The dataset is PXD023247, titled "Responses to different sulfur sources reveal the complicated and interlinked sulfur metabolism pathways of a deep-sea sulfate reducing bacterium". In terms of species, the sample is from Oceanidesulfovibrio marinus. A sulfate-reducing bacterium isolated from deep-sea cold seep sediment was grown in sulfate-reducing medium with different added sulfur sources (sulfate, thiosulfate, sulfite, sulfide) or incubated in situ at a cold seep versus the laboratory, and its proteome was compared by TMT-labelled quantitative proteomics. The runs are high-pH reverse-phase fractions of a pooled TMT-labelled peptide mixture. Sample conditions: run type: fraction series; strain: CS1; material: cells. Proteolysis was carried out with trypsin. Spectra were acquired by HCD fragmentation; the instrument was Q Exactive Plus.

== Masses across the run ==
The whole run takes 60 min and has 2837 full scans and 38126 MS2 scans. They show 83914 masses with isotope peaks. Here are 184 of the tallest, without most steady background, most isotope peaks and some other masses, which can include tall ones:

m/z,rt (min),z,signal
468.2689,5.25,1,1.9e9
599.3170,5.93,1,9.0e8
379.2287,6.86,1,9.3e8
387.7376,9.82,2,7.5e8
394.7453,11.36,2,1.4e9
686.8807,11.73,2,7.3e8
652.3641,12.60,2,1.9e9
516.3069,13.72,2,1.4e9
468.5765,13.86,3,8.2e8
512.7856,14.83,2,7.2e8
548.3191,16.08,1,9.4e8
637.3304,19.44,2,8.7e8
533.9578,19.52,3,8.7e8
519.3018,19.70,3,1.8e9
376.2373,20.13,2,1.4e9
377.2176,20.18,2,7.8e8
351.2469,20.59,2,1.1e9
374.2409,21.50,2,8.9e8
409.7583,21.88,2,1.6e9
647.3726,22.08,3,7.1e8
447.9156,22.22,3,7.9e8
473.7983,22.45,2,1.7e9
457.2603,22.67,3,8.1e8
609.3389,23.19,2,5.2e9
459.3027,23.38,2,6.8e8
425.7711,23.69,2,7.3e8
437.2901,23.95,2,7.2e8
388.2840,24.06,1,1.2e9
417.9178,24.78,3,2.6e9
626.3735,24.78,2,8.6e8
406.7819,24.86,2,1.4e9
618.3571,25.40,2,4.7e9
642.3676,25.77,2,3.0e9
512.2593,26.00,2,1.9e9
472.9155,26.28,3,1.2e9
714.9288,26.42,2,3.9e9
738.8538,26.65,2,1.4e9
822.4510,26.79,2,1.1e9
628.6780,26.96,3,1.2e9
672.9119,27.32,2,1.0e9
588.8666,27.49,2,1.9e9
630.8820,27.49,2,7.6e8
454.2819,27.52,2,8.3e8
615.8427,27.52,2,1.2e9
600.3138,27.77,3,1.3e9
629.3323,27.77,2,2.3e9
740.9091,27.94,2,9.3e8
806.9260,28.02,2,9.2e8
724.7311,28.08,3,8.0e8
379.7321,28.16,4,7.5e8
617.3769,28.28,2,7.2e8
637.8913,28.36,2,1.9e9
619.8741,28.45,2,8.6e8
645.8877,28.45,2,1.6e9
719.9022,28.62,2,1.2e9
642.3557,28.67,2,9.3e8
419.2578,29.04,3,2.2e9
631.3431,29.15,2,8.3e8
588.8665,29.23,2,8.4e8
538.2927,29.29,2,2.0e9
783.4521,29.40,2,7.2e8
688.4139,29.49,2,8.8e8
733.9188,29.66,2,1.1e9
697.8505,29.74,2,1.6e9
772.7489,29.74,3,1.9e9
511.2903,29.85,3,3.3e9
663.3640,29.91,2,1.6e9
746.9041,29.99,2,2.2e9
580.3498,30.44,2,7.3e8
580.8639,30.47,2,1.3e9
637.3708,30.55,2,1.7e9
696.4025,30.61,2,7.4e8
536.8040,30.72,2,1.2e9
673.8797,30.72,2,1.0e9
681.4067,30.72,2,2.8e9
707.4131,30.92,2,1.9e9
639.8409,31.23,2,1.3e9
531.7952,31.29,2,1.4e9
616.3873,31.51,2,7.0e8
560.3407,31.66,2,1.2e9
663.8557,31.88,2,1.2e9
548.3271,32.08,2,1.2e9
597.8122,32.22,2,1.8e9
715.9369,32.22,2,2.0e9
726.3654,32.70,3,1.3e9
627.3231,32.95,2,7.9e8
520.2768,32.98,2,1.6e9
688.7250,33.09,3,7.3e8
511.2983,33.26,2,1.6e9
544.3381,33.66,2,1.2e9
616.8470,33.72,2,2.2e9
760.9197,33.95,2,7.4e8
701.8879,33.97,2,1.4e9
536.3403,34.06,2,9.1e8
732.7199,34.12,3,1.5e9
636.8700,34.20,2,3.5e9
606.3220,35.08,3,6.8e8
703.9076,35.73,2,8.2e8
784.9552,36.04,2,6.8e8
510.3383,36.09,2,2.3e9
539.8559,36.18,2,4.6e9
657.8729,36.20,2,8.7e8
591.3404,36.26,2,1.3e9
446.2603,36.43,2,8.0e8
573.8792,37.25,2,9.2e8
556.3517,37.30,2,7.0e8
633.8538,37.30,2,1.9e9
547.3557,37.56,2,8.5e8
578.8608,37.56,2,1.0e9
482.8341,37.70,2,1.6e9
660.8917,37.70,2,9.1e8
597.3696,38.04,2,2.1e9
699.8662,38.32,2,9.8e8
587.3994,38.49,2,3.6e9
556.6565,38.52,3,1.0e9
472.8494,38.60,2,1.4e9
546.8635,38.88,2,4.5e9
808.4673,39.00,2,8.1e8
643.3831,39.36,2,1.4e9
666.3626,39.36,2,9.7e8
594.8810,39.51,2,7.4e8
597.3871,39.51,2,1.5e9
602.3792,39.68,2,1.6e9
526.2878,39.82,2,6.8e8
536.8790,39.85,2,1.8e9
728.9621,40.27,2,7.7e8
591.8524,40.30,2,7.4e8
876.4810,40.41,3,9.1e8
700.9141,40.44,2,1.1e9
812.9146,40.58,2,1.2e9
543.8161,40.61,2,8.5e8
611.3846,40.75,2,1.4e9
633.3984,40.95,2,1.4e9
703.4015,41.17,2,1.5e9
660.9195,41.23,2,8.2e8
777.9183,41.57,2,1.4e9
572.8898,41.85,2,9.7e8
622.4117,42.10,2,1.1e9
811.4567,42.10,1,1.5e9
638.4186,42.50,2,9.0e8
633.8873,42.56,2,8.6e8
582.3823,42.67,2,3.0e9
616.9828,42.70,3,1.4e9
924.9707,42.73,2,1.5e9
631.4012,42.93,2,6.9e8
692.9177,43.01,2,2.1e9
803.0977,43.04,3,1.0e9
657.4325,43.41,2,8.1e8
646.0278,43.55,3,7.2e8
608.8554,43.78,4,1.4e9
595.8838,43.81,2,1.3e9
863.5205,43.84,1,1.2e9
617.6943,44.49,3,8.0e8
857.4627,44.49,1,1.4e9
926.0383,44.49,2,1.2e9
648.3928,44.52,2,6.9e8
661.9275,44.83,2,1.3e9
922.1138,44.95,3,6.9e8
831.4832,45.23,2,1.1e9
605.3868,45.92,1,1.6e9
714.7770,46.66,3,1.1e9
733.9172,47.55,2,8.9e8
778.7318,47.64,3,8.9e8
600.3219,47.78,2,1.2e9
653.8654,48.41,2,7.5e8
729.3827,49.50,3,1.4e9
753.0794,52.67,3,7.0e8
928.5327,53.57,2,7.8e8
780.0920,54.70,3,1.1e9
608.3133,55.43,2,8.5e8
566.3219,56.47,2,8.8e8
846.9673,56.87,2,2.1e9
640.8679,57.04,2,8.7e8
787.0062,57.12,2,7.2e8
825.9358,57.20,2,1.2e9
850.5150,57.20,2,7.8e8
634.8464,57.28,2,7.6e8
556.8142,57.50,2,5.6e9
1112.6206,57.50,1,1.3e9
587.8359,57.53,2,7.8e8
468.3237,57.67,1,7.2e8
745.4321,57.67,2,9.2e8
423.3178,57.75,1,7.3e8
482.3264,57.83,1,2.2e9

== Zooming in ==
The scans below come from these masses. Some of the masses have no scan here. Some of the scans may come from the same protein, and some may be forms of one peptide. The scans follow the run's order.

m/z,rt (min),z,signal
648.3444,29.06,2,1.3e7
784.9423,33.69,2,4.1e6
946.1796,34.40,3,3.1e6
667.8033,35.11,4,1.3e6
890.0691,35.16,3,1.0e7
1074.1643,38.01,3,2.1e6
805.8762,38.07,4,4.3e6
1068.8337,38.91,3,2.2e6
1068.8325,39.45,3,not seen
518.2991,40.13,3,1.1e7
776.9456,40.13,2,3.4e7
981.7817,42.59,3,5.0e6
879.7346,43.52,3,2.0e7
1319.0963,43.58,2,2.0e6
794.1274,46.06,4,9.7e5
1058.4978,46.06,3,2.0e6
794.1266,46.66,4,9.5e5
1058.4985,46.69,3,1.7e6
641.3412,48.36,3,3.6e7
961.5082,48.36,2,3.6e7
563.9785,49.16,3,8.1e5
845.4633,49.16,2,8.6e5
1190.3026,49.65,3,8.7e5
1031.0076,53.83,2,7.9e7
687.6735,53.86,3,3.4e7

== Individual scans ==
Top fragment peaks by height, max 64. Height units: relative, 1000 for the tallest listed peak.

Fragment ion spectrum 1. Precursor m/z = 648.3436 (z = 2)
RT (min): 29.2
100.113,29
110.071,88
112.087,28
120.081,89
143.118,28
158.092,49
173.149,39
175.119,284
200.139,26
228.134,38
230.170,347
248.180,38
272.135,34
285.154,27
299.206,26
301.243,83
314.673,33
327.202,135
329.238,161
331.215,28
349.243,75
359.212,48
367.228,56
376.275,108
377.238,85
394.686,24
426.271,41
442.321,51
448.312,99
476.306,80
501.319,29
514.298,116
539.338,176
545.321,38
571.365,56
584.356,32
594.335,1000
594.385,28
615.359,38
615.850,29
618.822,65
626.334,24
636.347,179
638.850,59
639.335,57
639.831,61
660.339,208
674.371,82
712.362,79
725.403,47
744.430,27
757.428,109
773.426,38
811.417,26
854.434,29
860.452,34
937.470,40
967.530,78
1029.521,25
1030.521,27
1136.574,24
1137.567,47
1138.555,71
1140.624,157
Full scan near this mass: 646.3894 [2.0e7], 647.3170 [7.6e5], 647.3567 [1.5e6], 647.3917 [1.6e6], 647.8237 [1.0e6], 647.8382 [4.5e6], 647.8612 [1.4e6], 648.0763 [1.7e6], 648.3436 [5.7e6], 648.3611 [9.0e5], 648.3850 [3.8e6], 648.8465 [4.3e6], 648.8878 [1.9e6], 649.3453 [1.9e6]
Labelled peaks: 112.09 (immonium R-NH3), 120.08 (immonium F), 158.09 (y1-NH3), 175.12 (y1), 230.17 (intact tag), 272.14 (y2-NH3), 331.22 (a1), 359.21 (b1), 545.32 (b3), 636.35 (y5), 639.34 (prec-H2O++), 639.83 (prec-NH3++), 660.34 (b4), 773.43 (b5), 860.45 (b6), 937.47 (y8)
Proposed peptide: [TMT6plex]-ESVDISFNR
How sure: 99%
Source protein: Arginine biosynthesis bifunctional protein ArgJ (argJ, A0ABX6NF04)

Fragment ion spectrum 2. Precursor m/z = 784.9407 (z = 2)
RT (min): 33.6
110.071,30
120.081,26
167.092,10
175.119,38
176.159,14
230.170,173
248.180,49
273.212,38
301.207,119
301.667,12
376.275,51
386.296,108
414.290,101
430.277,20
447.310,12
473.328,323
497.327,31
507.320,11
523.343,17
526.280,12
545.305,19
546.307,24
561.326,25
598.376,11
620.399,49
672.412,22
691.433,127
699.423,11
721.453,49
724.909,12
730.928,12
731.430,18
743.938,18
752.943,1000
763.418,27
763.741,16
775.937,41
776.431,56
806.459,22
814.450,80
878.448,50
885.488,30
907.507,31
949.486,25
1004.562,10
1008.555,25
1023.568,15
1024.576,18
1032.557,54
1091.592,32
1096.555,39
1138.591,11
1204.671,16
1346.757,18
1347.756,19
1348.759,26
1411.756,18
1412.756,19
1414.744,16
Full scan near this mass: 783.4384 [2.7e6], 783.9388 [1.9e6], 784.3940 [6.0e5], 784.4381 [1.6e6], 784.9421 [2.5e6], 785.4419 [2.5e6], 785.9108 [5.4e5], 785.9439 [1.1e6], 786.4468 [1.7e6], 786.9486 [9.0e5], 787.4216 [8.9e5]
Labelled peaks: 120.08 (immonium F), 230.17 (intact tag), 273.21 (a1), 301.21 (b1), 376.28 (y1), 386.30 (a2), 414.29 (b2), 473.33 (y2), 497.33 (b3-CH4SO), 561.33 (b3), 598.38 (b4-CH4SO), 620.40 (y3), 691.43 (y4), 699.42 (b5-CH4SO), 752.94 (prec-CH4SO++), 763.42 (b5), 775.94 (prec-H2O++), 776.43 (prec-NH3++), 806.46 (y5), 814.45 (b6-CH4SO), 878.45 (b6), 885.49 (b7-CH4SO), 907.51 (y6), 949.49 (b7), 1008.56 (y7), 1032.56 (b8-CH4SO), 1091.59 (y8-CH4SO), 1096.56 (b8), 1204.67 (y9-CH4SO)
Proposed peptide: [TMT6plex]-AIM[Oxidation]TTDAFPK[TMT6plex]
How sure: 99%
Source protein: Arginine biosynthesis bifunctional protein ArgJ (argJ, A0ABX6NF04)

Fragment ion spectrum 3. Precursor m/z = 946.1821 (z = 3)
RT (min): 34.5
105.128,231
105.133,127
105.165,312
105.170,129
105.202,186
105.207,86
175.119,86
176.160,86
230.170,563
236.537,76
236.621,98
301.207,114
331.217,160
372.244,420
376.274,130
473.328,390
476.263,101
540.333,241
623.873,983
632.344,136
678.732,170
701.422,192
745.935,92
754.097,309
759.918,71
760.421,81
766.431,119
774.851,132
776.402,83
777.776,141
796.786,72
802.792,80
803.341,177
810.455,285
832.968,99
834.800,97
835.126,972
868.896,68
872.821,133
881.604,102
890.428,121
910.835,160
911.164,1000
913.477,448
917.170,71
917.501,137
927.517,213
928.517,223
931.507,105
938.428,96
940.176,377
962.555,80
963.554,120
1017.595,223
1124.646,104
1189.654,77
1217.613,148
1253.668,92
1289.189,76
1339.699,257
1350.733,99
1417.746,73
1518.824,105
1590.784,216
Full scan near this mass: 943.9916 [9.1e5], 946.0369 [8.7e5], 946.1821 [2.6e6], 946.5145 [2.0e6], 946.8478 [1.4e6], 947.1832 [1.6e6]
Labelled peaks: 230.17 (intact tag), 331.22 (b1), 623.87 (b8++), 632.34 (b4), 745.94 (b10++), 776.40 (b6), 803.34 (y8), 810.46 (b11++), 940.18 (prec-H2O+++), 1017.60 (b13++), 1217.61 (y10), 1590.78 (y13)
Proposed peptide: [TMT6plex]-TTAEGSIK[TMT6plex]PFEGK[TMT6plex]PEAGDLDS
How sure: 80%
Close rivals: another sequence or form (20%)
Source protein: Adenylyl-sulfate reductase subunit beta (aprB, A0A6P1ZM66), if the peptide is right

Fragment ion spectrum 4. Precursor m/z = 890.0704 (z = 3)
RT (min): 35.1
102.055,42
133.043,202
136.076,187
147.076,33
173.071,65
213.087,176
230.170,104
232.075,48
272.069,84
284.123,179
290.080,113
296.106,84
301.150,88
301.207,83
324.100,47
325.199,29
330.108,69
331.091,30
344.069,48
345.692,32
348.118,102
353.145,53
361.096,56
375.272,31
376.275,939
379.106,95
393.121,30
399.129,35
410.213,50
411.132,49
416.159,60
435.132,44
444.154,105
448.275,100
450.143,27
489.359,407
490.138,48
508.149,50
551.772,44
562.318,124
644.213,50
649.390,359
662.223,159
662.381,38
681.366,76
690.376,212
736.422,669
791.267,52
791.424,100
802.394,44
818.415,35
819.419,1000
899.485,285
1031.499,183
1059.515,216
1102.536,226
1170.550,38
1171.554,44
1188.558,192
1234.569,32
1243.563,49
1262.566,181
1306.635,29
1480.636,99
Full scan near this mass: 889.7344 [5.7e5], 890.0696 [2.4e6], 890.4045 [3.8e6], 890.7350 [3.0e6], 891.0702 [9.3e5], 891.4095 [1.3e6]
Labelled peaks: 102.06 (immonium E), 133.04 (immonium C(cam)), 136.08 (immonium Y), 213.09 (internal PD), 230.17 (intact tag), 232.08 (internal AC[Carbamidomethyl]), 272.07 (internal EC[Carbamidomethyl]-H2O), 284.12 (internal PDA), 290.08 (internal EC[Carbamidomethyl]), 296.11 (internal C[Carbamidomethyl]Y-CO), 301.21 (b1), 324.10 (internal C[Carbamidomethyl]Y), 325.20 (y3++), 330.11 (internal W[Dioxidation]E-H2O), 348.12 (internal W[Dioxidation]E), 376.28 (y1), 379.11 (internal C[Carbamidomethyl]W[Dioxidation]), 393.12 (internal C[Carbamidomethyl]YS-H2O), 411.13 (internal C[Carbamidomethyl]YS), 444.15 (internal PDAC[Carbamidomethyl]), 448.28 (b2), 450.14 (internal AC[Carbamidomethyl]W[Dioxidation]), 489.36 (y2), 490.14 (internal C[Carbamidomethyl]W[Dioxidation]E-H2O), 508.15 (internal C[Carbamidomethyl]W[Dioxidation]E), 562.32 (b3), 649.39 (y3), 662.22 (internal PDAC[Carbamidomethyl]W[Dioxidation]), 662.38 (a4), 690.38 (b4), 736.42 (y4), 791.27 (internal PDAC[Carbamidomethyl]W[Dioxidation]E), 791.42 (a5), 802.39 (b5-NH3), 819.42 (b5), 899.49 (y5), 1031.50 (b7), 1059.52 (y6), 1102.54 (b8), 1170.55 (y7-H2O), 1171.55 (y7-H2O M+1), 1188.56 (y7), 1234.57 (a9), 1262.57 (b9), 1480.64 (b10)
Proposed peptide: [TMT6plex]-AFNQEPDAC[Carbamidomethyl]W[Dioxidation]EC[Carbamidomethyl]YSC[Carbamidomethyl]IK[TMT6plex]
How sure: 90%
Source protein: Adenylyl-sulfate reductase subunit beta (aprB, A0A6P1ZM66)

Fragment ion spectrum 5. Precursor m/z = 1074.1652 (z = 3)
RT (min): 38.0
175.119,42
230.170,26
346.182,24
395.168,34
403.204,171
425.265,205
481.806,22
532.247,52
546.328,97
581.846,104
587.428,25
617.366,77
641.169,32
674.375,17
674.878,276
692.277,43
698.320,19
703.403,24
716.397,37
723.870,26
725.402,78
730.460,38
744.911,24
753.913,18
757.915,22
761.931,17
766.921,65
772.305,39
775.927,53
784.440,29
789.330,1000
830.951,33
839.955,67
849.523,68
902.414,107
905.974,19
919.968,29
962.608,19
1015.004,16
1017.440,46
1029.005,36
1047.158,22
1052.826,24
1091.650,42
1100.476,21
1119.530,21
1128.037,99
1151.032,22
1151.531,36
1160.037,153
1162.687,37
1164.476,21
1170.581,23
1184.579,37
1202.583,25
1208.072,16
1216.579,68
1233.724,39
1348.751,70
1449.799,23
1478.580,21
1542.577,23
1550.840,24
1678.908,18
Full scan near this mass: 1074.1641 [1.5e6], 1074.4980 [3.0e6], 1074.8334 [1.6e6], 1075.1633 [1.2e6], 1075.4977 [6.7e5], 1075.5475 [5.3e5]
Labelled peaks: 175.12 (y1), 230.17 (intact tag), 346.18 (y3), 395.17 (y7++), 403.20 (y4), 425.27 (b3++), 481.81 (b4++), 532.25 (y5), 546.33 (b5++), 581.85 (b6++), 587.43 (b1), 617.37 (b7++), 641.17 (internal C[Carbamidomethyl]W[Dioxidation]M[Oxidation]D), 674.88 (b8++), 692.28 (y6), 716.40 (b9-H2O++), 725.40 (b9++), 766.92 (b10-H2O++), 772.31 (y7-NH3), 775.93 (b10++), 789.33 (y7), 830.95 (b11-H2O++), 839.96 (b11++), 849.52 (b3), 902.41 (y8), 919.97 (b12++), 962.61 (b4), 1017.44 (y9), 1029.01 (b13++), 1052.83 (prec-CH4SO+++), 1091.65 (b5), 1100.48 (y10-CH4SO), 1151.03 (b15-H2O++), 1151.53 (b15-NH3++), 1160.04 (b15++), 1162.69 (b6), 1164.48 (y10), 1208.07 (b16-NH3++), 1216.58 (b16++), 1233.72 (b7), 1348.75 (b8), 1449.80 (b9), 1478.58 (y12-CH4SO), 1542.58 (y12), 1550.84 (b10), 1678.91 (b11)
Proposed peptide: [TMT6plex]-K[TMT6plex]FDIEAADTTQC[Carbamidomethyl]W[Dioxidation]M[Oxidation]DIPC[Carbamidomethyl]EGGNR
How sure: 90%
Source protein: Adenylyl-sulfate reductase subunit beta (aprB, A0A6P1ZM66)

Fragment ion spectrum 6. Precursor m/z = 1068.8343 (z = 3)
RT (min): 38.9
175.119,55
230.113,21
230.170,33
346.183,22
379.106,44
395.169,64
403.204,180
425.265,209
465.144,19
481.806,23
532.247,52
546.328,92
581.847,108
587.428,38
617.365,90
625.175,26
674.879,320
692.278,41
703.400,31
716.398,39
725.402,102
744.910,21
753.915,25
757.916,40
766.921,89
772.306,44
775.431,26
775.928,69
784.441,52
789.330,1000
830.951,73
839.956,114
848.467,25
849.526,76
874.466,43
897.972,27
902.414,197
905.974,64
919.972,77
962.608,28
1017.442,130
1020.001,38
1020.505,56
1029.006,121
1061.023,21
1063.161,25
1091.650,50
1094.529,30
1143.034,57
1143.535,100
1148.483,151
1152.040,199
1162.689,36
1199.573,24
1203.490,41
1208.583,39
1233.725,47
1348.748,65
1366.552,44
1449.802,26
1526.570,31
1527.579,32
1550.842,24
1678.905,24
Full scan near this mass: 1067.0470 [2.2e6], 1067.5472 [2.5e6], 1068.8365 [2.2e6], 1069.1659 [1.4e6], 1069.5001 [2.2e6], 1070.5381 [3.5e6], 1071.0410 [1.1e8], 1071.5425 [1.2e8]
Compared with scan 5, the neutral mass is about 15.99 Da lighter. Shared peaks include scan 5's y3, y4, y5, y6, y7, y7++, y8 and y9. Shifted by that mass, divided by the ion's charge: that scan's b15++ to 1152.04, b16++ to 1208.58, y10 to 1148.48, y12 to 1526.57.
Labelled peaks: 175.12 (y1), 230.11 (internal TQ), 230.17 (intact tag), 346.18 (y3), 379.11 (internal C[Carbamidomethyl]W[Dioxidation]), 395.17 (y7++), 403.20 (y4), 425.27 (b3++), 465.14 (internal W[Dioxidation]MD), 481.81 (b4++), 532.25 (y5), 546.33 (b5++), 581.85 (b6++), 587.43 (b1), 617.37 (b7++), 625.18 (internal C[Carbamidomethyl]W[Dioxidation]MD), 674.88 (b8++), 692.28 (y6), 716.40 (b9-H2O++), 725.40 (b9++), 766.92 (b10-H2O++), 772.31 (y7-NH3), 775.93 (b10++), 789.33 (y7), 830.95 (b11-H2O++), 839.96 (b11++), 849.53 (b3), 902.41 (y8), 919.97 (b12++), 962.61 (b4), 1017.44 (y9), 1020.00 (b13-H2O++), 1020.51 (b13-H2O++ M+1), 1029.01 (b13++), 1063.16 (prec-NH3+++), 1091.65 (b5), 1094.53 (b14++), 1143.03 (b15-H2O++), 1143.54 (b15-NH3++), 1148.48 (y10), 1152.04 (b15++), 1162.69 (b6), 1199.57 (b16-H2O++), 1208.58 (b16++), 1233.73 (b7), 1348.75 (b8), 1366.55 (y11), 1449.80 (b9), 1526.57 (y12), 1527.58 (y12 M+1), 1550.84 (b10), 1678.91 (b11)
Proposed peptide: [TMT6plex]-K[TMT6plex]FDIEAADTTQC[Carbamidomethyl]W[Dioxidation]MDIPC[Carbamidomethyl]EGGNR
How sure: 90%
Source protein: Adenylyl-sulfate reductase subunit beta (aprB, A0A6P1ZM66)

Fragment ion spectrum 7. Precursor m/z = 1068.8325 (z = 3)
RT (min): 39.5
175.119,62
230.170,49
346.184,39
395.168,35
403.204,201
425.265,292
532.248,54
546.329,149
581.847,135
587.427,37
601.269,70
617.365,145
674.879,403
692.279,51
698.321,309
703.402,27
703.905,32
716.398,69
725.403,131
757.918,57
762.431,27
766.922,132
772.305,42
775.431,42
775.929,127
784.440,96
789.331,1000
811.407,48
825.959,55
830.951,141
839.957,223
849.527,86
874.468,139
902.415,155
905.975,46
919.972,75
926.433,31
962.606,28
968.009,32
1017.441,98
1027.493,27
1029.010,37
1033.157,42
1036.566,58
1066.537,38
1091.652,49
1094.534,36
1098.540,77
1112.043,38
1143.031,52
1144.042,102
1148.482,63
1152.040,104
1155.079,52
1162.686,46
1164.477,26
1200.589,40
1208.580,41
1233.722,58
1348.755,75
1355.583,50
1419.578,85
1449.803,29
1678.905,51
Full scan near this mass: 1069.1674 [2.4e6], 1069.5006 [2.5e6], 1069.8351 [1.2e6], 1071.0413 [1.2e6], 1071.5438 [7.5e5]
Same precursor as scan 6. The peaks in common include that scan's y4, y5, y6, y7, y7++, y8, y9 and y10.
Labelled peaks: 175.12 (y1), 230.17 (intact tag), 346.18 (y3), 395.17 (y7++), 403.20 (y4), 425.27 (b3++), 532.25 (y5), 546.33 (b5++), 581.85 (b6++), 587.43 (b1), 617.37 (b7++), 674.88 (b8++), 692.28 (y6), 716.40 (b9-H2O++), 725.40 (b9++), 766.92 (b10-H2O++), 772.31 (y7-NH3), 775.93 (b10++), 789.33 (y7), 830.95 (b11-H2O++), 839.96 (b11++), 849.53 (b3), 902.42 (y8), 919.97 (b12++), 962.61 (b4), 1017.44 (y9), 1029.01 (b13++), 1091.65 (b5), 1094.53 (b14++), 1143.03 (b15-H2O++), 1148.48 (y10), 1152.04 (b15++), 1162.69 (b6), 1208.58 (b16++), 1233.72 (b7), 1348.76 (b8), 1449.80 (b9), 1678.91 (b11)
Proposed peptide: [TMT6plex]-K[TMT6plex]FDIEAADTTQC[Carbamidomethyl]W[Dioxidation]MDIPC[Carbamidomethyl]EGGNR
How sure: 90%
Source protein: Adenylyl-sulfate reductase subunit beta (aprB, A0A6P1ZM66)

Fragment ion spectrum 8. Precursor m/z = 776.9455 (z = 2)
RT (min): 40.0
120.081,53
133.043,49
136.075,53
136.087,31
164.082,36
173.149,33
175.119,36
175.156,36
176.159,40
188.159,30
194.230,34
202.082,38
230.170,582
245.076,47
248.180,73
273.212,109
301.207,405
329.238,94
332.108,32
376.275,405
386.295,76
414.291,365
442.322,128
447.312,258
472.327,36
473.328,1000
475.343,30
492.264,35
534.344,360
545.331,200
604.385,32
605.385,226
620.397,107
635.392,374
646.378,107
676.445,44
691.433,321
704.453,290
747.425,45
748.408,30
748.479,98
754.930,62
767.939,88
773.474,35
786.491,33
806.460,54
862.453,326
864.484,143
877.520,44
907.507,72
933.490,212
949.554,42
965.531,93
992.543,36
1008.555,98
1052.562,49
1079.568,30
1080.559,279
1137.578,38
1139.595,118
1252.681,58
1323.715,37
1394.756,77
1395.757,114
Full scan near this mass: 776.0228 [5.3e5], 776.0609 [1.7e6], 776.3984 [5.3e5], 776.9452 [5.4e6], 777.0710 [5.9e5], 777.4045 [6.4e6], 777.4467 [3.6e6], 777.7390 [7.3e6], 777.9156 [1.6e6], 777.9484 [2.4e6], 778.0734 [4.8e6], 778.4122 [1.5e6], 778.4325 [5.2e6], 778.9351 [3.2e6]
Compared with scan 2, the neutral mass is about 15.99 Da lighter. Shared peaks include scan 2's b2, y1, y2, y3, y4, y5, y6 and y7. Shifted by that mass: that scan's b3 to 545.33, b5 to 747.43, b6 to 862.45, b7 to 933.49, b8 to 1080.56.
Labelled peaks: 120.08 (immonium F), 230.17 (intact tag), 273.21 (a1), 301.21 (b1), 376.28 (y1), 386.30 (a2), 414.29 (b2), 473.33 (y2), 545.33 (b3), 620.40 (y3), 646.38 (b4), 691.43 (y4), 747.43 (b5), 767.94 (prec-H2O++), 806.46 (y5), 862.45 (b6), 907.51 (y6), 933.49 (b7), 1008.56 (y7), 1052.56 (a8), 1080.56 (b8), 1139.60 (y8), 1252.68 (y9)
Proposed peptide: [TMT6plex]-AIMTTDAFPK[TMT6plex]
How sure: 99%
Source protein: Arginine biosynthesis bifunctional protein ArgJ (argJ, A0ABX6NF04)

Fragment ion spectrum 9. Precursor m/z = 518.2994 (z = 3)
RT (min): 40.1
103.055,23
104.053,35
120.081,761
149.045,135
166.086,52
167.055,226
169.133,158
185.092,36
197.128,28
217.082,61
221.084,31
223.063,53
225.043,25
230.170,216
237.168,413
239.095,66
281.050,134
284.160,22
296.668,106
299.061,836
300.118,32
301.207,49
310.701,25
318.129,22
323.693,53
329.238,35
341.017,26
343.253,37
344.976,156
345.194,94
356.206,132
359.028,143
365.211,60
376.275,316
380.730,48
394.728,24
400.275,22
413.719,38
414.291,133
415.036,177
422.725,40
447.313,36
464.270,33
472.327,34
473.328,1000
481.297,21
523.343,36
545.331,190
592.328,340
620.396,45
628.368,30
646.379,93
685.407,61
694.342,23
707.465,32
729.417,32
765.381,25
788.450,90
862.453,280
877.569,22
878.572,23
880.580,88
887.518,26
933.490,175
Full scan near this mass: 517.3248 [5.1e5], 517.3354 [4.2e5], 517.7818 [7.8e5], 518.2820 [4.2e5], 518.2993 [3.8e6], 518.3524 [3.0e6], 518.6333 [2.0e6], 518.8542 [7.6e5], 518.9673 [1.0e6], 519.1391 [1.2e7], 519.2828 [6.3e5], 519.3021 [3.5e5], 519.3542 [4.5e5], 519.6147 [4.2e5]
The same neutral mass as scan 8, in a different charge state and at about the same time. Recurring here: scan 8's b2, b3, b4, b6, b7, y1, y2 and y3.
Labelled peaks: 104.05 (immonium M), 120.08 (immonium F), 217.08 (internal TD), 230.17 (intact tag), 237.17 (y2++), 300.12 (internal TTD-H2O), 301.21 (b1), 310.70 (y3++), 318.13 (internal TTD), 376.28 (y1), 394.73 (y5-H2O++), 414.29 (b2), 473.33 (y2), 545.33 (b3), 620.40 (y3), 628.37 (b4-H2O), 646.38 (b4), 729.42 (b5-H2O), 788.45 (y5-H2O), 862.45 (b6), 933.49 (b7)
Proposed peptide: [TMT6plex]-AIMTTDAFPK[TMT6plex]
How sure: 99%
Source protein: Arginine biosynthesis bifunctional protein ArgJ (argJ, A0ABX6NF04)

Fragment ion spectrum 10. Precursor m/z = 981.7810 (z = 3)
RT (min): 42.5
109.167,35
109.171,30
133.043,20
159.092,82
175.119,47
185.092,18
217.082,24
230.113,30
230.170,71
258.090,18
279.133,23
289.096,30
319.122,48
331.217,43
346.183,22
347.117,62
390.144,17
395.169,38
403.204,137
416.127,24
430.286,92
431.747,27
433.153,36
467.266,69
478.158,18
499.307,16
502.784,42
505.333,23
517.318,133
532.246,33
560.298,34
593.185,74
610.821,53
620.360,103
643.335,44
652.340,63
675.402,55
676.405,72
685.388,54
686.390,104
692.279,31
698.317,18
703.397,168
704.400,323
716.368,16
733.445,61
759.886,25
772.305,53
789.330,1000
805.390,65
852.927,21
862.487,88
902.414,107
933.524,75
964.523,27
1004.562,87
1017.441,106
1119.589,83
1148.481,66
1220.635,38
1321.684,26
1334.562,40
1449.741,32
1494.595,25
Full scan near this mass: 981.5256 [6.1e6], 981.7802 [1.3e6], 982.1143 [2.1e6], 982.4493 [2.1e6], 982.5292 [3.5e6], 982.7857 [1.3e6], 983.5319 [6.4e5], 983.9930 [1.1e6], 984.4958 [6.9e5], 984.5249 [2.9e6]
Compared with scan 7, this peptide measures about 261.15 Da lighter. Shared peaks include scan 7's y4, y5, y6, y7, y7++, y8, y9 and y10.
Labelled peaks: 133.04 (immonium C(cam)), 159.09 (immonium W), 175.12 (y1), 217.08 (internal DT), 230.11 (internal TQ), 230.17 (intact tag), 258.09 (internal PC[Carbamidomethyl]), 289.10 (internal QC[Carbamidomethyl]), 319.12 (internal C[Carbamidomethyl]W-CO), 346.18 (y3), 347.12 (internal C[Carbamidomethyl]W), 390.14 (internal TQC[Carbamidomethyl]), 395.17 (y7++), 403.20 (y4), 431.75 (b5++), 433.15 (internal WMD), 467.27 (b6++), 478.16 (internal C[Carbamidomethyl]WM), 502.78 (b7++), 505.33 (b2), 532.25 (y5), 560.30 (b8++), 593.19 (internal C[Carbamidomethyl]WMD), 610.82 (b9++), 620.36 (b3), 652.34 (b10-H2O++), 692.28 (y6), 716.37 (b11-H2O++), 733.45 (b4), 772.31 (y7-NH3), 789.33 (y7), 805.39 (b12++), 862.49 (b5), 902.41 (y8), 933.52 (b6), 1004.56 (b7), 1017.44 (y9), 1119.59 (b8), 1148.48 (y10), 1220.64 (b9), 1321.68 (b10), 1334.56 (y11), 1449.74 (b11), 1494.60 (y12)
Proposed peptide: K[TMT6plex]FDIEAADTTQC[Carbamidomethyl]WMDIPC[Carbamidomethyl]EGGNR
How sure: 98%
Source protein: Adenylyl-sulfate reductase subunit beta (aprB, A0A6P1ZM66)

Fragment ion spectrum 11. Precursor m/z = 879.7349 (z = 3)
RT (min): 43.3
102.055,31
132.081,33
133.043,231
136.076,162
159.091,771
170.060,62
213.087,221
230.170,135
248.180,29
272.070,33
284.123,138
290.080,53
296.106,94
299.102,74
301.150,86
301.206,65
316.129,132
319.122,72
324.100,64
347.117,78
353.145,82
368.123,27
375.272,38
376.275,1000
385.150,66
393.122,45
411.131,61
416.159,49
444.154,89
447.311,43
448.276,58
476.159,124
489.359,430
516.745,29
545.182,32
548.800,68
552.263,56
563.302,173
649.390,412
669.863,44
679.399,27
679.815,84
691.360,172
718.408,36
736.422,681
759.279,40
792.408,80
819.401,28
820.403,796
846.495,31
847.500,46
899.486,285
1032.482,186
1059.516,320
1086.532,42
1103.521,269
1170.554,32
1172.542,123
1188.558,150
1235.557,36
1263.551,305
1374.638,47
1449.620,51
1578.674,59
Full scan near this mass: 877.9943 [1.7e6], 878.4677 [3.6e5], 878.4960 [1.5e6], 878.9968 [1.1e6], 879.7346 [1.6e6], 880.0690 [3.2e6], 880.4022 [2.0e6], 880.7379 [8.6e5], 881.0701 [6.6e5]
Relative to scan 4, this peptide measures about 31.01 Da lighter. Recurring here: that scan's b2, y1, y2, y3, y4, y5, y6 and y7. Moved by the same mass: that scan's b10 to 1449.62.
Labelled peaks: 102.06 (immonium E), 133.04 (immonium C(cam)), 136.08 (immonium Y), 159.09 (immonium W), 213.09 (internal PD), 230.17 (intact tag), 272.07 (internal EC[Carbamidomethyl]-H2O), 284.12 (internal PDA), 290.08 (internal EC[Carbamidomethyl]), 296.11 (internal C[Carbamidomethyl]Y-CO), 301.21 (b1), 316.13 (internal WE), 319.12 (internal C[Carbamidomethyl]W-CO), 324.10 (internal C[Carbamidomethyl]Y), 347.12 (internal C[Carbamidomethyl]W), 376.28 (y1), 393.12 (internal C[Carbamidomethyl]YS-H2O), 411.13 (internal C[Carbamidomethyl]YS), 444.15 (internal PDAC[Carbamidomethyl]), 448.28 (b2), 476.16 (internal C[Carbamidomethyl]WE), 489.36 (y2), 563.30 (b3), 649.39 (y3), 691.36 (b4), 718.41 (y4-H2O), 736.42 (y4), 759.28 (internal PDAC[Carbamidomethyl]WE), 792.41 (a5), 820.40 (b5), 899.49 (y5), 1032.48 (b7), 1059.52 (y6), 1103.52 (b8), 1170.55 (y7-H2O), 1188.56 (y7), 1235.56 (a9), 1263.55 (b9), 1374.64 (y8), 1449.62 (b10), 1578.67 (b11)
Proposed peptide: [TMT6plex]-AFN[Deamidated]QEPDAC[Carbamidomethyl]WEC[Carbamidomethyl]YSC[Carbamidomethyl]IK[TMT6plex]
How sure: 99%
Source protein: Adenylyl-sulfate reductase subunit beta (aprB, A0A6P1ZM66)

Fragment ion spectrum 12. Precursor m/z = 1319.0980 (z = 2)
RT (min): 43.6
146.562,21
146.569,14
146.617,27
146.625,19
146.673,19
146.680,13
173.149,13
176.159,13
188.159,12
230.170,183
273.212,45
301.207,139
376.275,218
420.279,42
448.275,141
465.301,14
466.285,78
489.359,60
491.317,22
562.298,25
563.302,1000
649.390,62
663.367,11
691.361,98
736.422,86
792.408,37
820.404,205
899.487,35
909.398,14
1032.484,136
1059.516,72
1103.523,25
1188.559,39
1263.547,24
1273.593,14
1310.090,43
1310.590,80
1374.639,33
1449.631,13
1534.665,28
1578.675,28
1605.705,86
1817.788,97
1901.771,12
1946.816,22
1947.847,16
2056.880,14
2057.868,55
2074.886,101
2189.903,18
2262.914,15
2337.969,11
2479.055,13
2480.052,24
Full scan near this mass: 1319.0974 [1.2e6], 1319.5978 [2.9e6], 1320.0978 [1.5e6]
Same neutral mass as scan 11, at another charge and at about the same time. The peaks in common include scan 11's y1, y2, y3, y4, y5, y6, y7 and y8.
Labelled peaks: 230.17 (intact tag), 273.21 (a1), 301.21 (b1), 376.28 (y1), 420.28 (a2), 448.28 (b2), 489.36 (y2), 563.30 (b3), 649.39 (y3), 663.37 (a4), 691.36 (b4), 736.42 (y4), 792.41 (a5), 820.40 (b5), 899.49 (y5), 909.40 (y12++), 1032.48 (b7), 1059.52 (y6), 1103.52 (b8), 1188.56 (y7), 1263.55 (b9), 1310.09 (prec-H2O++), 1310.59 (prec-NH3++), 1374.64 (y8), 1449.63 (b10), 1534.67 (y9), 1578.68 (b11), 1605.71 (y10), 1817.79 (y12), 1901.77 (b13), 1946.82 (y13), 2056.88 (y14-H2O), 2057.87 (y14-NH3), 2074.89 (y14), 2189.90 (y15)
Proposed peptide: [TMT6plex]-AFN[Deamidated]QEPDAC[Carbamidomethyl]WEC[Carbamidomethyl]YSC[Carbamidomethyl]IK[TMT6plex]
How sure: 99%
Source protein: Adenylyl-sulfate reductase subunit beta (aprB, A0A6P1ZM66)

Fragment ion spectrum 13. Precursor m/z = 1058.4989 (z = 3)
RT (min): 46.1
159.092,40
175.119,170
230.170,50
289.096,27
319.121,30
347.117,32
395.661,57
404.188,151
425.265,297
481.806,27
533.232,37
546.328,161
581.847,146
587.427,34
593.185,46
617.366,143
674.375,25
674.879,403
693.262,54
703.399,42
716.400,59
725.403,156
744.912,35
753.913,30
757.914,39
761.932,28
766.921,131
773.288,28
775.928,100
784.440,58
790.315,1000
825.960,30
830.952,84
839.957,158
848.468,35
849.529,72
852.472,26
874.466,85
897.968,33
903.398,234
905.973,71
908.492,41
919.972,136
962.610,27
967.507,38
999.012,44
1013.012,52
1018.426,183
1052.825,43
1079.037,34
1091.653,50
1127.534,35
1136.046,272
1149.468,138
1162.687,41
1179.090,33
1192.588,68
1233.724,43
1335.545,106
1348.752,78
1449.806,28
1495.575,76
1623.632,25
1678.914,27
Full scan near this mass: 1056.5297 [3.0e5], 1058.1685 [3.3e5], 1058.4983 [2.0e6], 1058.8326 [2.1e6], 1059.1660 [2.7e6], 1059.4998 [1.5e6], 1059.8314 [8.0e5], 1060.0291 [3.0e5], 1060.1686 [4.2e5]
Against scan 7, the neutral mass is about 31.00 Da lighter. The peaks in common include scan 7's b8++, b9, b9++, b10++, b11, b11++, b12++ and y1.
Labelled peaks: 159.09 (immonium W), 175.12 (y1), 230.17 (intact tag), 289.10 (internal QC[Carbamidomethyl]), 319.12 (internal C[Carbamidomethyl]W-CO), 347.12 (internal C[Carbamidomethyl]W), 395.66 (y7++), 404.19 (y4), 425.27 (b3++), 481.81 (b4++), 533.23 (y5), 546.33 (b5++), 581.85 (b6++), 587.43 (b1), 593.19 (internal C[Carbamidomethyl]WMD), 617.37 (b7++), 674.88 (b8++), 693.26 (y6), 716.40 (b9-H2O++), 725.40 (b9++), 766.92 (b10-H2O++), 773.29 (y7-NH3), 775.93 (b10++), 790.32 (y7), 830.95 (b11-H2O++), 839.96 (b11++), 849.53 (b3), 903.40 (y8), 919.97 (b12++), 962.61 (b4), 1013.01 (b13++), 1018.43 (y9), 1052.83 (prec-NH3+++), 1091.65 (b5), 1127.53 (b15-NH3++), 1136.05 (b15++), 1149.47 (y10), 1162.69 (b6), 1192.59 (b16++), 1233.72 (b7), 1335.55 (y11), 1348.75 (b8), 1449.81 (b9), 1495.58 (y12), 1623.63 (y13), 1678.91 (b11)
Proposed peptide: [TMT6plex]-K[TMT6plex]FDIEAADTTQC[Carbamidomethyl]WMDIPC[Carbamidomethyl]EGGN[Deamidated]R
How sure: 95%
Source protein: Adenylyl-sulfate reductase subunit beta (aprB, A0A6P1ZM66)

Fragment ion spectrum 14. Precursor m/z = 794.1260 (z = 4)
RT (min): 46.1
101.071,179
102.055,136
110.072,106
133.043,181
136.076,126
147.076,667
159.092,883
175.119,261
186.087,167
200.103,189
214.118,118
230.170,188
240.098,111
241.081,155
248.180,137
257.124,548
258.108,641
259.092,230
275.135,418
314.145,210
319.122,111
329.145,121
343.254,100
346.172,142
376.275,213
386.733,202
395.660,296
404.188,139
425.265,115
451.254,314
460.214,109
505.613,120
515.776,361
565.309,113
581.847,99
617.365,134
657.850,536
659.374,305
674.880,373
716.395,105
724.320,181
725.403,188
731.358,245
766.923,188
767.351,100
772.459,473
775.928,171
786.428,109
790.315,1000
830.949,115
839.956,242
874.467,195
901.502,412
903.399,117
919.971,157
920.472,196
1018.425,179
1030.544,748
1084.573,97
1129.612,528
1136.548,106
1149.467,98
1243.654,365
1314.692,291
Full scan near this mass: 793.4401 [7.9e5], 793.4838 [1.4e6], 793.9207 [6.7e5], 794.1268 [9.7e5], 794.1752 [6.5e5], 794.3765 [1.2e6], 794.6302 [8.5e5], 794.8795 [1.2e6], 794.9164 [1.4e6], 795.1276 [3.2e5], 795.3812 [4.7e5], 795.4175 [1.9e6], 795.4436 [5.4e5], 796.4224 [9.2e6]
Same neutral mass as scan 13, at another charge and at about the same time. The peaks in common include that scan's b12++, y1, y4, y7, y7++, y8, y9 and y10.
Labelled peaks: 101.07 (immonium Q), 102.06 (immonium E), 133.04 (immonium C(cam)), 159.09 (immonium W), 175.12 (y1), 230.17 (intact tag), 258.11 (internal AAD), 395.66 (y7++), 404.19 (y4), 425.27 (b3++), 581.85 (b6++), 617.37 (b7++), 674.88 (b8++), 716.40 (b9-H2O++), 725.40 (b9++), 766.92 (b10-H2O++), 775.93 (b10++), 790.32 (y7), 830.95 (b11-H2O++), 839.96 (b11++), 903.40 (y8), 919.97 (b12++), 920.47 (b12++ M+1), 1018.43 (y9), 1149.47 (y10)
Proposed peptide: [TMT6plex]-K[TMT6plex]FDIEAADTTQC[Carbamidomethyl]WMDIPC[Carbamidomethyl]EGGN[Deamidated]R
How sure: 90%
Source protein: Adenylyl-sulfate reductase subunit beta (aprB, A0A6P1ZM66)

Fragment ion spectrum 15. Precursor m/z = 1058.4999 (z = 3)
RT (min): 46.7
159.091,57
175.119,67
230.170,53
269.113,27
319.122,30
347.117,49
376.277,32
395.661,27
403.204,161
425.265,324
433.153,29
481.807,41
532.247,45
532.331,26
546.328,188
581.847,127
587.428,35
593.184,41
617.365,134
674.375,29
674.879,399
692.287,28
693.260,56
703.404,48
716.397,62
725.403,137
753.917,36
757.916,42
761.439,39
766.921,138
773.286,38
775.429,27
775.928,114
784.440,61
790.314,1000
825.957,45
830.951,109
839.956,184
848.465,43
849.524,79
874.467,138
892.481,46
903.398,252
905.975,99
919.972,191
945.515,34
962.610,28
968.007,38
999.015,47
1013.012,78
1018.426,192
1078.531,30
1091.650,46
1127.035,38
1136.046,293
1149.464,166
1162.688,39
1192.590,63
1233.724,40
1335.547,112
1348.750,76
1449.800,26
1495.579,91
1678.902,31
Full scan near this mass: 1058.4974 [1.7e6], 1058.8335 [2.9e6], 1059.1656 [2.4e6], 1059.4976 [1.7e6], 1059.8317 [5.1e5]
The same neutral mass and time as scan 13, whose y6, y7, y7++, y8, y9, y10, y11 and y12 recur. So it is probably the same peptide, although on its own this scan gives no match.
Labelled peaks: nothing assigned
Proposed peptide: no reliable match

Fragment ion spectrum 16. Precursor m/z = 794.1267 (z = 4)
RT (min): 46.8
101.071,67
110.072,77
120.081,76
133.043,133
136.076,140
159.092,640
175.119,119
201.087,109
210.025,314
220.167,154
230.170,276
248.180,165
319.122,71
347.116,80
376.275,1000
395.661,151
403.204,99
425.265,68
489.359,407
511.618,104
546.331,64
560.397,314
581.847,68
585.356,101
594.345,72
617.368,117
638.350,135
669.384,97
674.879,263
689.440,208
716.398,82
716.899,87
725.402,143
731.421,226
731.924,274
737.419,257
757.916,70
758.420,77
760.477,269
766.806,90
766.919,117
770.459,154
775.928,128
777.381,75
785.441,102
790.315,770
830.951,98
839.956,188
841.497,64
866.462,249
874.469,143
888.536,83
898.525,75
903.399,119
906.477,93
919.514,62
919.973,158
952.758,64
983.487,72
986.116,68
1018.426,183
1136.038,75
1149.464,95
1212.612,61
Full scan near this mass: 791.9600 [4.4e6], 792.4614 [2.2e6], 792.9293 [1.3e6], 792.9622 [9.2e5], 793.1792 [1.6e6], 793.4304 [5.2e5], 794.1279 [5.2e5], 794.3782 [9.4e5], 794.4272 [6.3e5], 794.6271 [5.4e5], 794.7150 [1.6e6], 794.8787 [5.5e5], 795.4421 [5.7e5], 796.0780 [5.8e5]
Labelled peaks: 101.07 (immonium Q), 120.08 (immonium F), 133.04 (immonium C(cam)), 159.09 (immonium W), 175.12 (y1), 230.17 (intact tag), 395.66 (y7++), 425.27 (b3++), 546.33 (b5++), 581.85 (b6++), 617.37 (b7++), 674.88 (b8++), 716.40 (b9-H2O++), 716.90 (b9-H2O++ M+1), 725.40 (b9++), 766.92 (b10-H2O++), 775.93 (b10++), 790.32 (y7), 830.95 (b11-H2O++), 839.96 (b11++), 903.40 (y8), 919.97 (b12++), 1018.43 (y9), 1136.04 (b15++), 1149.46 (y10)
Proposed peptide: [TMT6plex]-K[TMT6plex]FDIEAADTTQC[Carbamidomethyl]WMDIPC[Carbamidomethyl]EGGN[Deamidated]R
How sure: 30%
Close rivals: another sequence or form (70%)
Source protein: Adenylyl-sulfate reductase subunit beta (aprB, A0A6P1ZM66), if the peptide is right

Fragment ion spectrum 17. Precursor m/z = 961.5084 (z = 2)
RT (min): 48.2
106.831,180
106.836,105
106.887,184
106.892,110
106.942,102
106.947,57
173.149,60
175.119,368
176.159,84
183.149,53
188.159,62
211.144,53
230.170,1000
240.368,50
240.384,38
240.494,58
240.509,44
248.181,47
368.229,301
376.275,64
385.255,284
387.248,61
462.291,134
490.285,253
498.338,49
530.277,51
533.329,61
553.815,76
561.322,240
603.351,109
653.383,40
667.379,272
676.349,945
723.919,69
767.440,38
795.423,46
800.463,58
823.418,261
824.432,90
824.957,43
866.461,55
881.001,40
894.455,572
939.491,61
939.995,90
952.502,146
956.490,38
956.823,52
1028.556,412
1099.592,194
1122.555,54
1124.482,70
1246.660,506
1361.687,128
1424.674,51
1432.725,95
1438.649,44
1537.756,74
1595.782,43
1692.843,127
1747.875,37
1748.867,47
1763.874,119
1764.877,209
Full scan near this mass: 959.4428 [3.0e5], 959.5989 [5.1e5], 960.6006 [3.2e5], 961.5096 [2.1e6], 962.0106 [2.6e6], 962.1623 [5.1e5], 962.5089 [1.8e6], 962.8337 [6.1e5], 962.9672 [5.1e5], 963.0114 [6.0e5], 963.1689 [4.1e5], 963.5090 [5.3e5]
Labelled peaks: 175.12 (y1), 183.15 (internal IP-CO), 211.14 (internal IP), 230.17 (intact tag), 368.23 (y3-NH3), 385.26 (y3), 462.29 (a2), 490.29 (b2), 498.34 (y4), 533.33 (a3), 561.32 (b3), 676.35 (b4), 795.42 (a5), 800.46 (y8), 823.42 (b5), 866.46 (a6), 894.46 (b6), 952.50 (prec-H2O++), 1028.56 (y10), 1099.59 (y11), 1122.56 (b8), 1246.66 (y12), 1361.69 (y13), 1424.67 (b12), 1432.73 (y14), 1537.76 (b13), 1595.78 (y15)
Proposed peptide: [TMT6plex]-PYADFAPMGGTSIPLR
How sure: 99%
Source protein: Adenylyl-sulfate reductase subunit beta (aprB, A0A6P1ZM66)

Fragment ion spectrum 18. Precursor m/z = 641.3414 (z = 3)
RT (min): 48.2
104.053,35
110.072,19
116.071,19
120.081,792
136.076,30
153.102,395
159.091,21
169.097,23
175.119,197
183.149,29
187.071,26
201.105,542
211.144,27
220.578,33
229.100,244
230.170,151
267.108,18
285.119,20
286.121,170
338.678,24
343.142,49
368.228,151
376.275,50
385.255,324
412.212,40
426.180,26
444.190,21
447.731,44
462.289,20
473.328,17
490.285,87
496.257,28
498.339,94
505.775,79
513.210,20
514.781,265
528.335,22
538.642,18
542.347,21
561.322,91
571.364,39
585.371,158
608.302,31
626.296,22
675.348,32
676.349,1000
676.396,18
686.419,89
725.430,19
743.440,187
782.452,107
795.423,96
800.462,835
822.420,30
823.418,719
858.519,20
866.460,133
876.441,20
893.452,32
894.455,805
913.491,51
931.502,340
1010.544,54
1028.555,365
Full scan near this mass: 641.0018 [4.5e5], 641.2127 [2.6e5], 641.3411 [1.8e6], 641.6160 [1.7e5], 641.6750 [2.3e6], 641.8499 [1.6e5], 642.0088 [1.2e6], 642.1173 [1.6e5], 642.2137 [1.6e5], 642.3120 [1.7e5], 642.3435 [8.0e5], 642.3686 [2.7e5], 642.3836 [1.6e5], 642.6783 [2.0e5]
The same neutral mass as scan 17, in a different charge state and at about the same time. Recurring here: scan 17's b4, b5, b6, y1, y3, y4, y8 and y10.
Labelled peaks: 104.05 (immonium M), 120.08 (immonium F), 136.08 (immonium Y), 169.10 (internal AP), 175.12 (y1), 183.15 (internal IP-CO), 187.07 (internal AD), 201.11 (internal PM-CO), 211.14 (internal IP), 229.10 (internal PM), 230.17 (intact tag), 286.12 (internal PMG), 343.14 (internal PMGG), 368.23 (y3-NH3), 385.26 (y3), 444.19 (internal PMGGT), 462.29 (a2), 490.29 (b2), 498.34 (y4), 505.78 (y10-H2O++), 514.78 (y10++), 561.32 (b3), 585.37 (y5), 676.35 (b4), 686.42 (y6), 725.43 (y7-H2O), 743.44 (y7), 782.45 (y8-H2O), 795.42 (a5), 800.46 (y8), 823.42 (b5), 866.46 (a6), 876.44 (b6-H2O), 894.46 (b6), 913.49 (y9-H2O), 931.50 (y9), 1010.54 (y10-H2O), 1028.56 (y10)
Proposed peptide: [TMT6plex]-PYADFAPMGGTSIPLR
How sure: 99%
Source protein: Adenylyl-sulfate reductase subunit beta (aprB, A0A6P1ZM66)

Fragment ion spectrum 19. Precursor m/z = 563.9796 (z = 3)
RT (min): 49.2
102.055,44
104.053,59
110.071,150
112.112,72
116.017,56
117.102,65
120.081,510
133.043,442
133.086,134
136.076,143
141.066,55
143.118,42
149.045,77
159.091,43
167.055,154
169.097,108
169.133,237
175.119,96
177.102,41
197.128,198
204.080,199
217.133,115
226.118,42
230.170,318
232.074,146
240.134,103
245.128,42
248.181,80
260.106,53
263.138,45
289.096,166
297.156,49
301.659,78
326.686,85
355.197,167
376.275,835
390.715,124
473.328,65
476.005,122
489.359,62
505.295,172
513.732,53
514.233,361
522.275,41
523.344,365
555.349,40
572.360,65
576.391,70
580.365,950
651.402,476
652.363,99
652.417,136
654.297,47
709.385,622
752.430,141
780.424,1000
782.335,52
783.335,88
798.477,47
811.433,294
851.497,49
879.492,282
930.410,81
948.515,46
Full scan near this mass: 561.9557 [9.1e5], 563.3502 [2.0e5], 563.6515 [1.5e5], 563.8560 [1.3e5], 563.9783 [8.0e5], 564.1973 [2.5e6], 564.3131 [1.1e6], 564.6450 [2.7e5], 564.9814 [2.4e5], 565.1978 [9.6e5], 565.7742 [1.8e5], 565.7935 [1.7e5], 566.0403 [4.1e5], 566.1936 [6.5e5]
Labelled peaks: 120.08 (immonium F), 133.04 (immonium C(cam)), 204.08 (internal C[Carbamidomethyl]A-CO), 230.17 (intact tag), 232.07 (internal C[Carbamidomethyl]A), 260.11 (internal VC[Carbamidomethyl]), 289.10 (internal C[Carbamidomethyl]AG), 376.28 (y1), 505.30 (b3), 523.34 (y2), 580.37 (y3), 651.40 (y4), 652.36 (b4), 709.39 (b5), 752.43 (a6), 780.42 (b6), 811.43 (y5), 851.50 (a7), 879.49 (b7)
Proposed peptide: [TMT6plex]-GFAFGAVC[Carbamidomethyl]AGFK[TMT6plex]
How sure: 99%
Source protein: Arginine biosynthesis bifunctional protein ArgJ (argJ, A0ABX6NF04)

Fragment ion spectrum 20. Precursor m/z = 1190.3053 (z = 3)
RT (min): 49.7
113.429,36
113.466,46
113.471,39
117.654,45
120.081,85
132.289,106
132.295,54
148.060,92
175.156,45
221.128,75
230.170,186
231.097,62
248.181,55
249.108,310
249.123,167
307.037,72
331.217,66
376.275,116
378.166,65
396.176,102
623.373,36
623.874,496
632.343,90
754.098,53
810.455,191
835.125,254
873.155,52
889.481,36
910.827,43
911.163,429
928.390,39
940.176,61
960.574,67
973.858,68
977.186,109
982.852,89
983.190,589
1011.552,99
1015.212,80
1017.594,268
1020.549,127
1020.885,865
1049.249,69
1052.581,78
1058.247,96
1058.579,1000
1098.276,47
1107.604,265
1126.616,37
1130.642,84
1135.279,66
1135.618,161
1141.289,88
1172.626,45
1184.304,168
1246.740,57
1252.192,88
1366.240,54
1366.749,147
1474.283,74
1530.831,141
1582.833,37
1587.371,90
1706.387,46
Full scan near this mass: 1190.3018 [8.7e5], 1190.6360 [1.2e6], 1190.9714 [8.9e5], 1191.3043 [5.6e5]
Labelled peaks: 120.08 (immonium F), 148.06 (y1), 230.17 (intact tag), 231.10 (y2-H2O), 249.11 (y2), 331.22 (b1), 378.17 (y3-H2O), 396.18 (y3), 623.87 (b8++), 632.34 (b4), 810.46 (b11++), 889.48 (b7), 1017.59 (b13++), 1130.64 (b15++), 1184.30 (prec-H2O+++), 1246.74 (b8), 1252.19 (b18++), 1366.24 (b20++), 1366.75 (b20++ M+1), 1474.28 (b22++), 1530.83 (b23++), 1587.37 (b24++)
Proposed peptide: [TMT6plex]-TTAEGSIK[TMT6plex]PFEGK[TMT6plex]PEAGDLDSELLFTE
How sure: 99%
Source protein: Adenylyl-sulfate reductase subunit beta (aprB, A0A6P1ZM66)

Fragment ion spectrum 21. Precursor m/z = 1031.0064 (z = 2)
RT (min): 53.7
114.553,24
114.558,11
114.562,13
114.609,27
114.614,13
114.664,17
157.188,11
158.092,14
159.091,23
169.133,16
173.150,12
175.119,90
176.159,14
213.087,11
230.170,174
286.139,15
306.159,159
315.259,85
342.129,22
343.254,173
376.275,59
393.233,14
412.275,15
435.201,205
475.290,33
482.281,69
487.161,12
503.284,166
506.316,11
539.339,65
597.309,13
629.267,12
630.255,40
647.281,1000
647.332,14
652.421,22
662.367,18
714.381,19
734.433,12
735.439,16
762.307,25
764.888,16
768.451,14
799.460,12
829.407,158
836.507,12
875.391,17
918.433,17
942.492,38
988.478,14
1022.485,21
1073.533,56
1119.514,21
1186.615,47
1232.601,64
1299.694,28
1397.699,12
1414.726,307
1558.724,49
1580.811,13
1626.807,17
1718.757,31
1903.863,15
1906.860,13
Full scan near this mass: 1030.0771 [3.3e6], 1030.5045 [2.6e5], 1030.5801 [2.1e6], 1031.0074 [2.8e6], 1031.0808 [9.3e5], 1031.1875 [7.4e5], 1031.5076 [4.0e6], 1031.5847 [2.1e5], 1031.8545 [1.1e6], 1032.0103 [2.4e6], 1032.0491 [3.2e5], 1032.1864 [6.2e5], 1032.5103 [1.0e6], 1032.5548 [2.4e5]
Labelled peaks: 158.09 (y1-NH3), 175.12 (y1), 213.09 (internal DP), 230.17 (intact tag), 306.16 (y2), 315.26 (a1), 342.13 (internal PDE), 343.25 (b1), 435.20 (y3), 475.29 (a2), 487.16 (internal C[Carbamidomethyl]PND), 503.28 (b2), 629.27 (y5-H2O), 630.26 (y5-NH3), 647.28 (y5), 714.38 (b4), 762.31 (y6), 829.41 (b5), 875.39 (y7), 942.49 (b6), 988.48 (y8), 1022.49 (prec-NH3++), 1073.53 (b7), 1119.51 (y9), 1186.62 (b8), 1232.60 (y10), 1299.69 (b9), 1397.70 (b10-NH3), 1414.73 (b10), 1558.72 (y13), 1626.81 (b12), 1718.76 (y14)
Proposed peptide: [TMT6plex]-IC[Carbamidomethyl]PNDLMILDPDEMR
How sure: 99%
Source protein: Adenylyl-sulfate reductase subunit beta (aprB, A0A6P1ZM66)

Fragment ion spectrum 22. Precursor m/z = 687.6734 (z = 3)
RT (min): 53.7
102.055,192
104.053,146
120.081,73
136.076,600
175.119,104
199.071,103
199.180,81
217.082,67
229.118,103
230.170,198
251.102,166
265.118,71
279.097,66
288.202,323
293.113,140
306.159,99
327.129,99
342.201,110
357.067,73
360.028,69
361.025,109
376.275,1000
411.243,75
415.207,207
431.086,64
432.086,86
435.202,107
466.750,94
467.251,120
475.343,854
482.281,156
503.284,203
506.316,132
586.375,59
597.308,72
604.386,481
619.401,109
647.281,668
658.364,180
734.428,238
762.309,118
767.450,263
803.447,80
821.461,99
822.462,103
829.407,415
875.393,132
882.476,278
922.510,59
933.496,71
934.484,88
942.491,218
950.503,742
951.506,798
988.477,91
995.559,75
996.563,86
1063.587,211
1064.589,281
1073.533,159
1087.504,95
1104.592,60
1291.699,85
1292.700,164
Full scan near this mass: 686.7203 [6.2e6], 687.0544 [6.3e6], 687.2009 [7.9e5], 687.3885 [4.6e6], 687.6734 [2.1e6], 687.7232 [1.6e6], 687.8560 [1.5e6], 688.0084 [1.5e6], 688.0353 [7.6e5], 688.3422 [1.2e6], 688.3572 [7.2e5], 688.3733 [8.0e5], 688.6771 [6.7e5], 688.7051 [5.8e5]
The same neutral mass as scan 21, in a different charge state and at about the same time. The peaks in common include scan 21's b7, y1, y2, y3, y5, y6, y7 and y8.
Labelled peaks: 102.06 (immonium E), 104.05 (immonium M), 175.12 (y1), 230.17 (intact tag), 306.16 (y2), 435.20 (y3), 503.28 (b2), 647.28 (y5), 762.31 (y6), 829.41 (b5), 875.39 (y7), 942.49 (b6), 988.48 (y8), 1073.53 (b7)
Proposed peptide: [TMT6plex]-IC[Carbamidomethyl]PNDLMILDPDEMR
How sure: 99%
Source protein: Adenylyl-sulfate reductase subunit beta (aprB, A0A6P1ZM66)

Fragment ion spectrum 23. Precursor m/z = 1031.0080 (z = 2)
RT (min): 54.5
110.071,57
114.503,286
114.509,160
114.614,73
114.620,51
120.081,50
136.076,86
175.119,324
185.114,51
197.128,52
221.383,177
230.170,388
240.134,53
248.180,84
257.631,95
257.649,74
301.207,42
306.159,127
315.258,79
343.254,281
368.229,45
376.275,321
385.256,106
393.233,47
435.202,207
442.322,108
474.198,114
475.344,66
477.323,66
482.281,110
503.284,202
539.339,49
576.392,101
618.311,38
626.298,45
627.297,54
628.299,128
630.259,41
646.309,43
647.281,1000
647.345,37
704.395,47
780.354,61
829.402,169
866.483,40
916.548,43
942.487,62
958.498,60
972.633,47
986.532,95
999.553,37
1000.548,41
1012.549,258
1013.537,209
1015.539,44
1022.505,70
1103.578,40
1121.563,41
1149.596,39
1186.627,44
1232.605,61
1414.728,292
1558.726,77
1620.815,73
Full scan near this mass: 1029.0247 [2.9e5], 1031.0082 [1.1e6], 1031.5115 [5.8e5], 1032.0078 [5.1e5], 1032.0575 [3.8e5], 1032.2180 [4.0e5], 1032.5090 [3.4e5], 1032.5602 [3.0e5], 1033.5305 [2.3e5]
The same neutral mass as scan 22, at another charge. Shared peaks include scan 22's b2, b5, b6, y1, y2, y3 and y5.
Labelled peaks: 175.12 (y1), 230.17 (intact tag), 306.16 (y2), 315.26 (a1), 343.25 (b1), 435.20 (y3), 474.20 (internal NDLM), 503.28 (b2), 630.26 (y5-NH3), 647.28 (y5), 829.40 (b5), 942.49 (b6), 1232.61 (y10), 1414.73 (b10), 1558.73 (y13)
Proposed peptide: [TMT6plex]-IC[Carbamidomethyl]PNDLMILDPDEMR
How sure: 99%
Source protein: Adenylyl-sulfate reductase subunit beta (aprB, A0A6P1ZM66)

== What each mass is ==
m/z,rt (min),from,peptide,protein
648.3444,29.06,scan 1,[TMT6plex]-ESVDISFNR,argJ
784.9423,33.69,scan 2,[TMT6plex]-AIM[Oxidation]TTDAFPK[TMT6plex],argJ
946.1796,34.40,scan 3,[TMT6plex]-TTAEGSIK[TMT6plex]PFEGK[TMT6plex]PEAGDLDS (uncertain),"aprB, if the peptide is right"
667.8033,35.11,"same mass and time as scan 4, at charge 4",[TMT6plex]-AFNQEPDAC[Carbamidomethyl]W[Dioxidation]EC[Carbamidomethyl]YSC[Carbamidomethyl]IK[TMT6plex],aprB
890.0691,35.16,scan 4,[TMT6plex]-AFNQEPDAC[Carbamidomethyl]W[Dioxidation]EC[Carbamidomethyl]YSC[Carbamidomethyl]IK[TMT6plex],aprB
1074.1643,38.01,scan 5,[TMT6plex]-K[TMT6plex]FDIEAADTTQC[Carbamidomethyl]W[Dioxidation]M[Oxidation]DIPC[Carbamidomethyl]EGGNR,aprB
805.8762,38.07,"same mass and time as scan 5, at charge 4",[TMT6plex]-K[TMT6plex]FDIEAADTTQC[Carbamidomethyl]W[Dioxidation]M[Oxidation]DIPC[Carbamidomethyl]EGGNR,aprB
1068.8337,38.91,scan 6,[TMT6plex]-K[TMT6plex]FDIEAADTTQC[Carbamidomethyl]W[Dioxidation]MDIPC[Carbamidomethyl]EGGNR,aprB
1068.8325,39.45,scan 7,[TMT6plex]-K[TMT6plex]FDIEAADTTQC[Carbamidomethyl]W[Dioxidation]MDIPC[Carbamidomethyl]EGGNR,aprB
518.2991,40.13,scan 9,[TMT6plex]-AIMTTDAFPK[TMT6plex],argJ
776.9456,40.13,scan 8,[TMT6plex]-AIMTTDAFPK[TMT6plex],argJ
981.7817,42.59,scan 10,K[TMT6plex]FDIEAADTTQC[Carbamidomethyl]WMDIPC[Carbamidomethyl]EGGNR,aprB
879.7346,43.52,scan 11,[TMT6plex]-AFN[Deamidated]QEPDAC[Carbamidomethyl]WEC[Carbamidomethyl]YSC[Carbamidomethyl]IK[TMT6plex],aprB
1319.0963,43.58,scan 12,[TMT6plex]-AFN[Deamidated]QEPDAC[Carbamidomethyl]WEC[Carbamidomethyl]YSC[Carbamidomethyl]IK[TMT6plex],aprB
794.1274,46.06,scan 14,[TMT6plex]-K[TMT6plex]FDIEAADTTQC[Carbamidomethyl]WMDIPC[Carbamidomethyl]EGGN[Deamidated]R,aprB
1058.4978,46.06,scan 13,[TMT6plex]-K[TMT6plex]FDIEAADTTQC[Carbamidomethyl]WMDIPC[Carbamidomethyl]EGGN[Deamidated]R,aprB
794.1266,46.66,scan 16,[TMT6plex]-K[TMT6plex]FDIEAADTTQC[Carbamidomethyl]WMDIPC[Carbamidomethyl]EGGN[Deamidated]R (only a guess),"aprB, if the peptide is right"
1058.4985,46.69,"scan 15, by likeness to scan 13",[TMT6plex]-K[TMT6plex]FDIEAADTTQC[Carbamidomethyl]WMDIPC[Carbamidomethyl]EGGN[Deamidated]R,aprB
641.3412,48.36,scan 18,[TMT6plex]-PYADFAPMGGTSIPLR,aprB
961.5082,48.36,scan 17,[TMT6plex]-PYADFAPMGGTSIPLR,aprB
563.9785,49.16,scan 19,[TMT6plex]-GFAFGAVC[Carbamidomethyl]AGFK[TMT6plex],argJ
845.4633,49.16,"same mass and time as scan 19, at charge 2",[TMT6plex]-GFAFGAVC[Carbamidomethyl]AGFK[TMT6plex],argJ
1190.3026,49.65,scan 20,[TMT6plex]-TTAEGSIK[TMT6plex]PFEGK[TMT6plex]PEAGDLDSELLFTE,aprB
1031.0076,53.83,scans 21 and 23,[TMT6plex]-IC[Carbamidomethyl]PNDLMILDPDEMR,aprB
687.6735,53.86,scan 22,[TMT6plex]-IC[Carbamidomethyl]PNDLMILDPDEMR,aprB

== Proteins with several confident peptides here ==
- Scans 1, 2, 8, 9 and 19: 3 peptides of Arginine biosynthesis bifunctional protein ArgJ (argJ, A0ABX6NF04). These scans cover residues 7-18, 142-151 and 209-217 of its 398 residues.
- Scans 4, 5, 6, 7, 10, 11, 12, 13, 14, 17, 18, 20, 21, 22 and 23: 5 peptides of Adenylyl-sulfate reductase subunit beta (aprB, A0A6P1ZM66). These scans cover residues 24-55, 66-81, 106-132 and 145-167 of its 167 residues. Scans 3 and 16 may belong here too.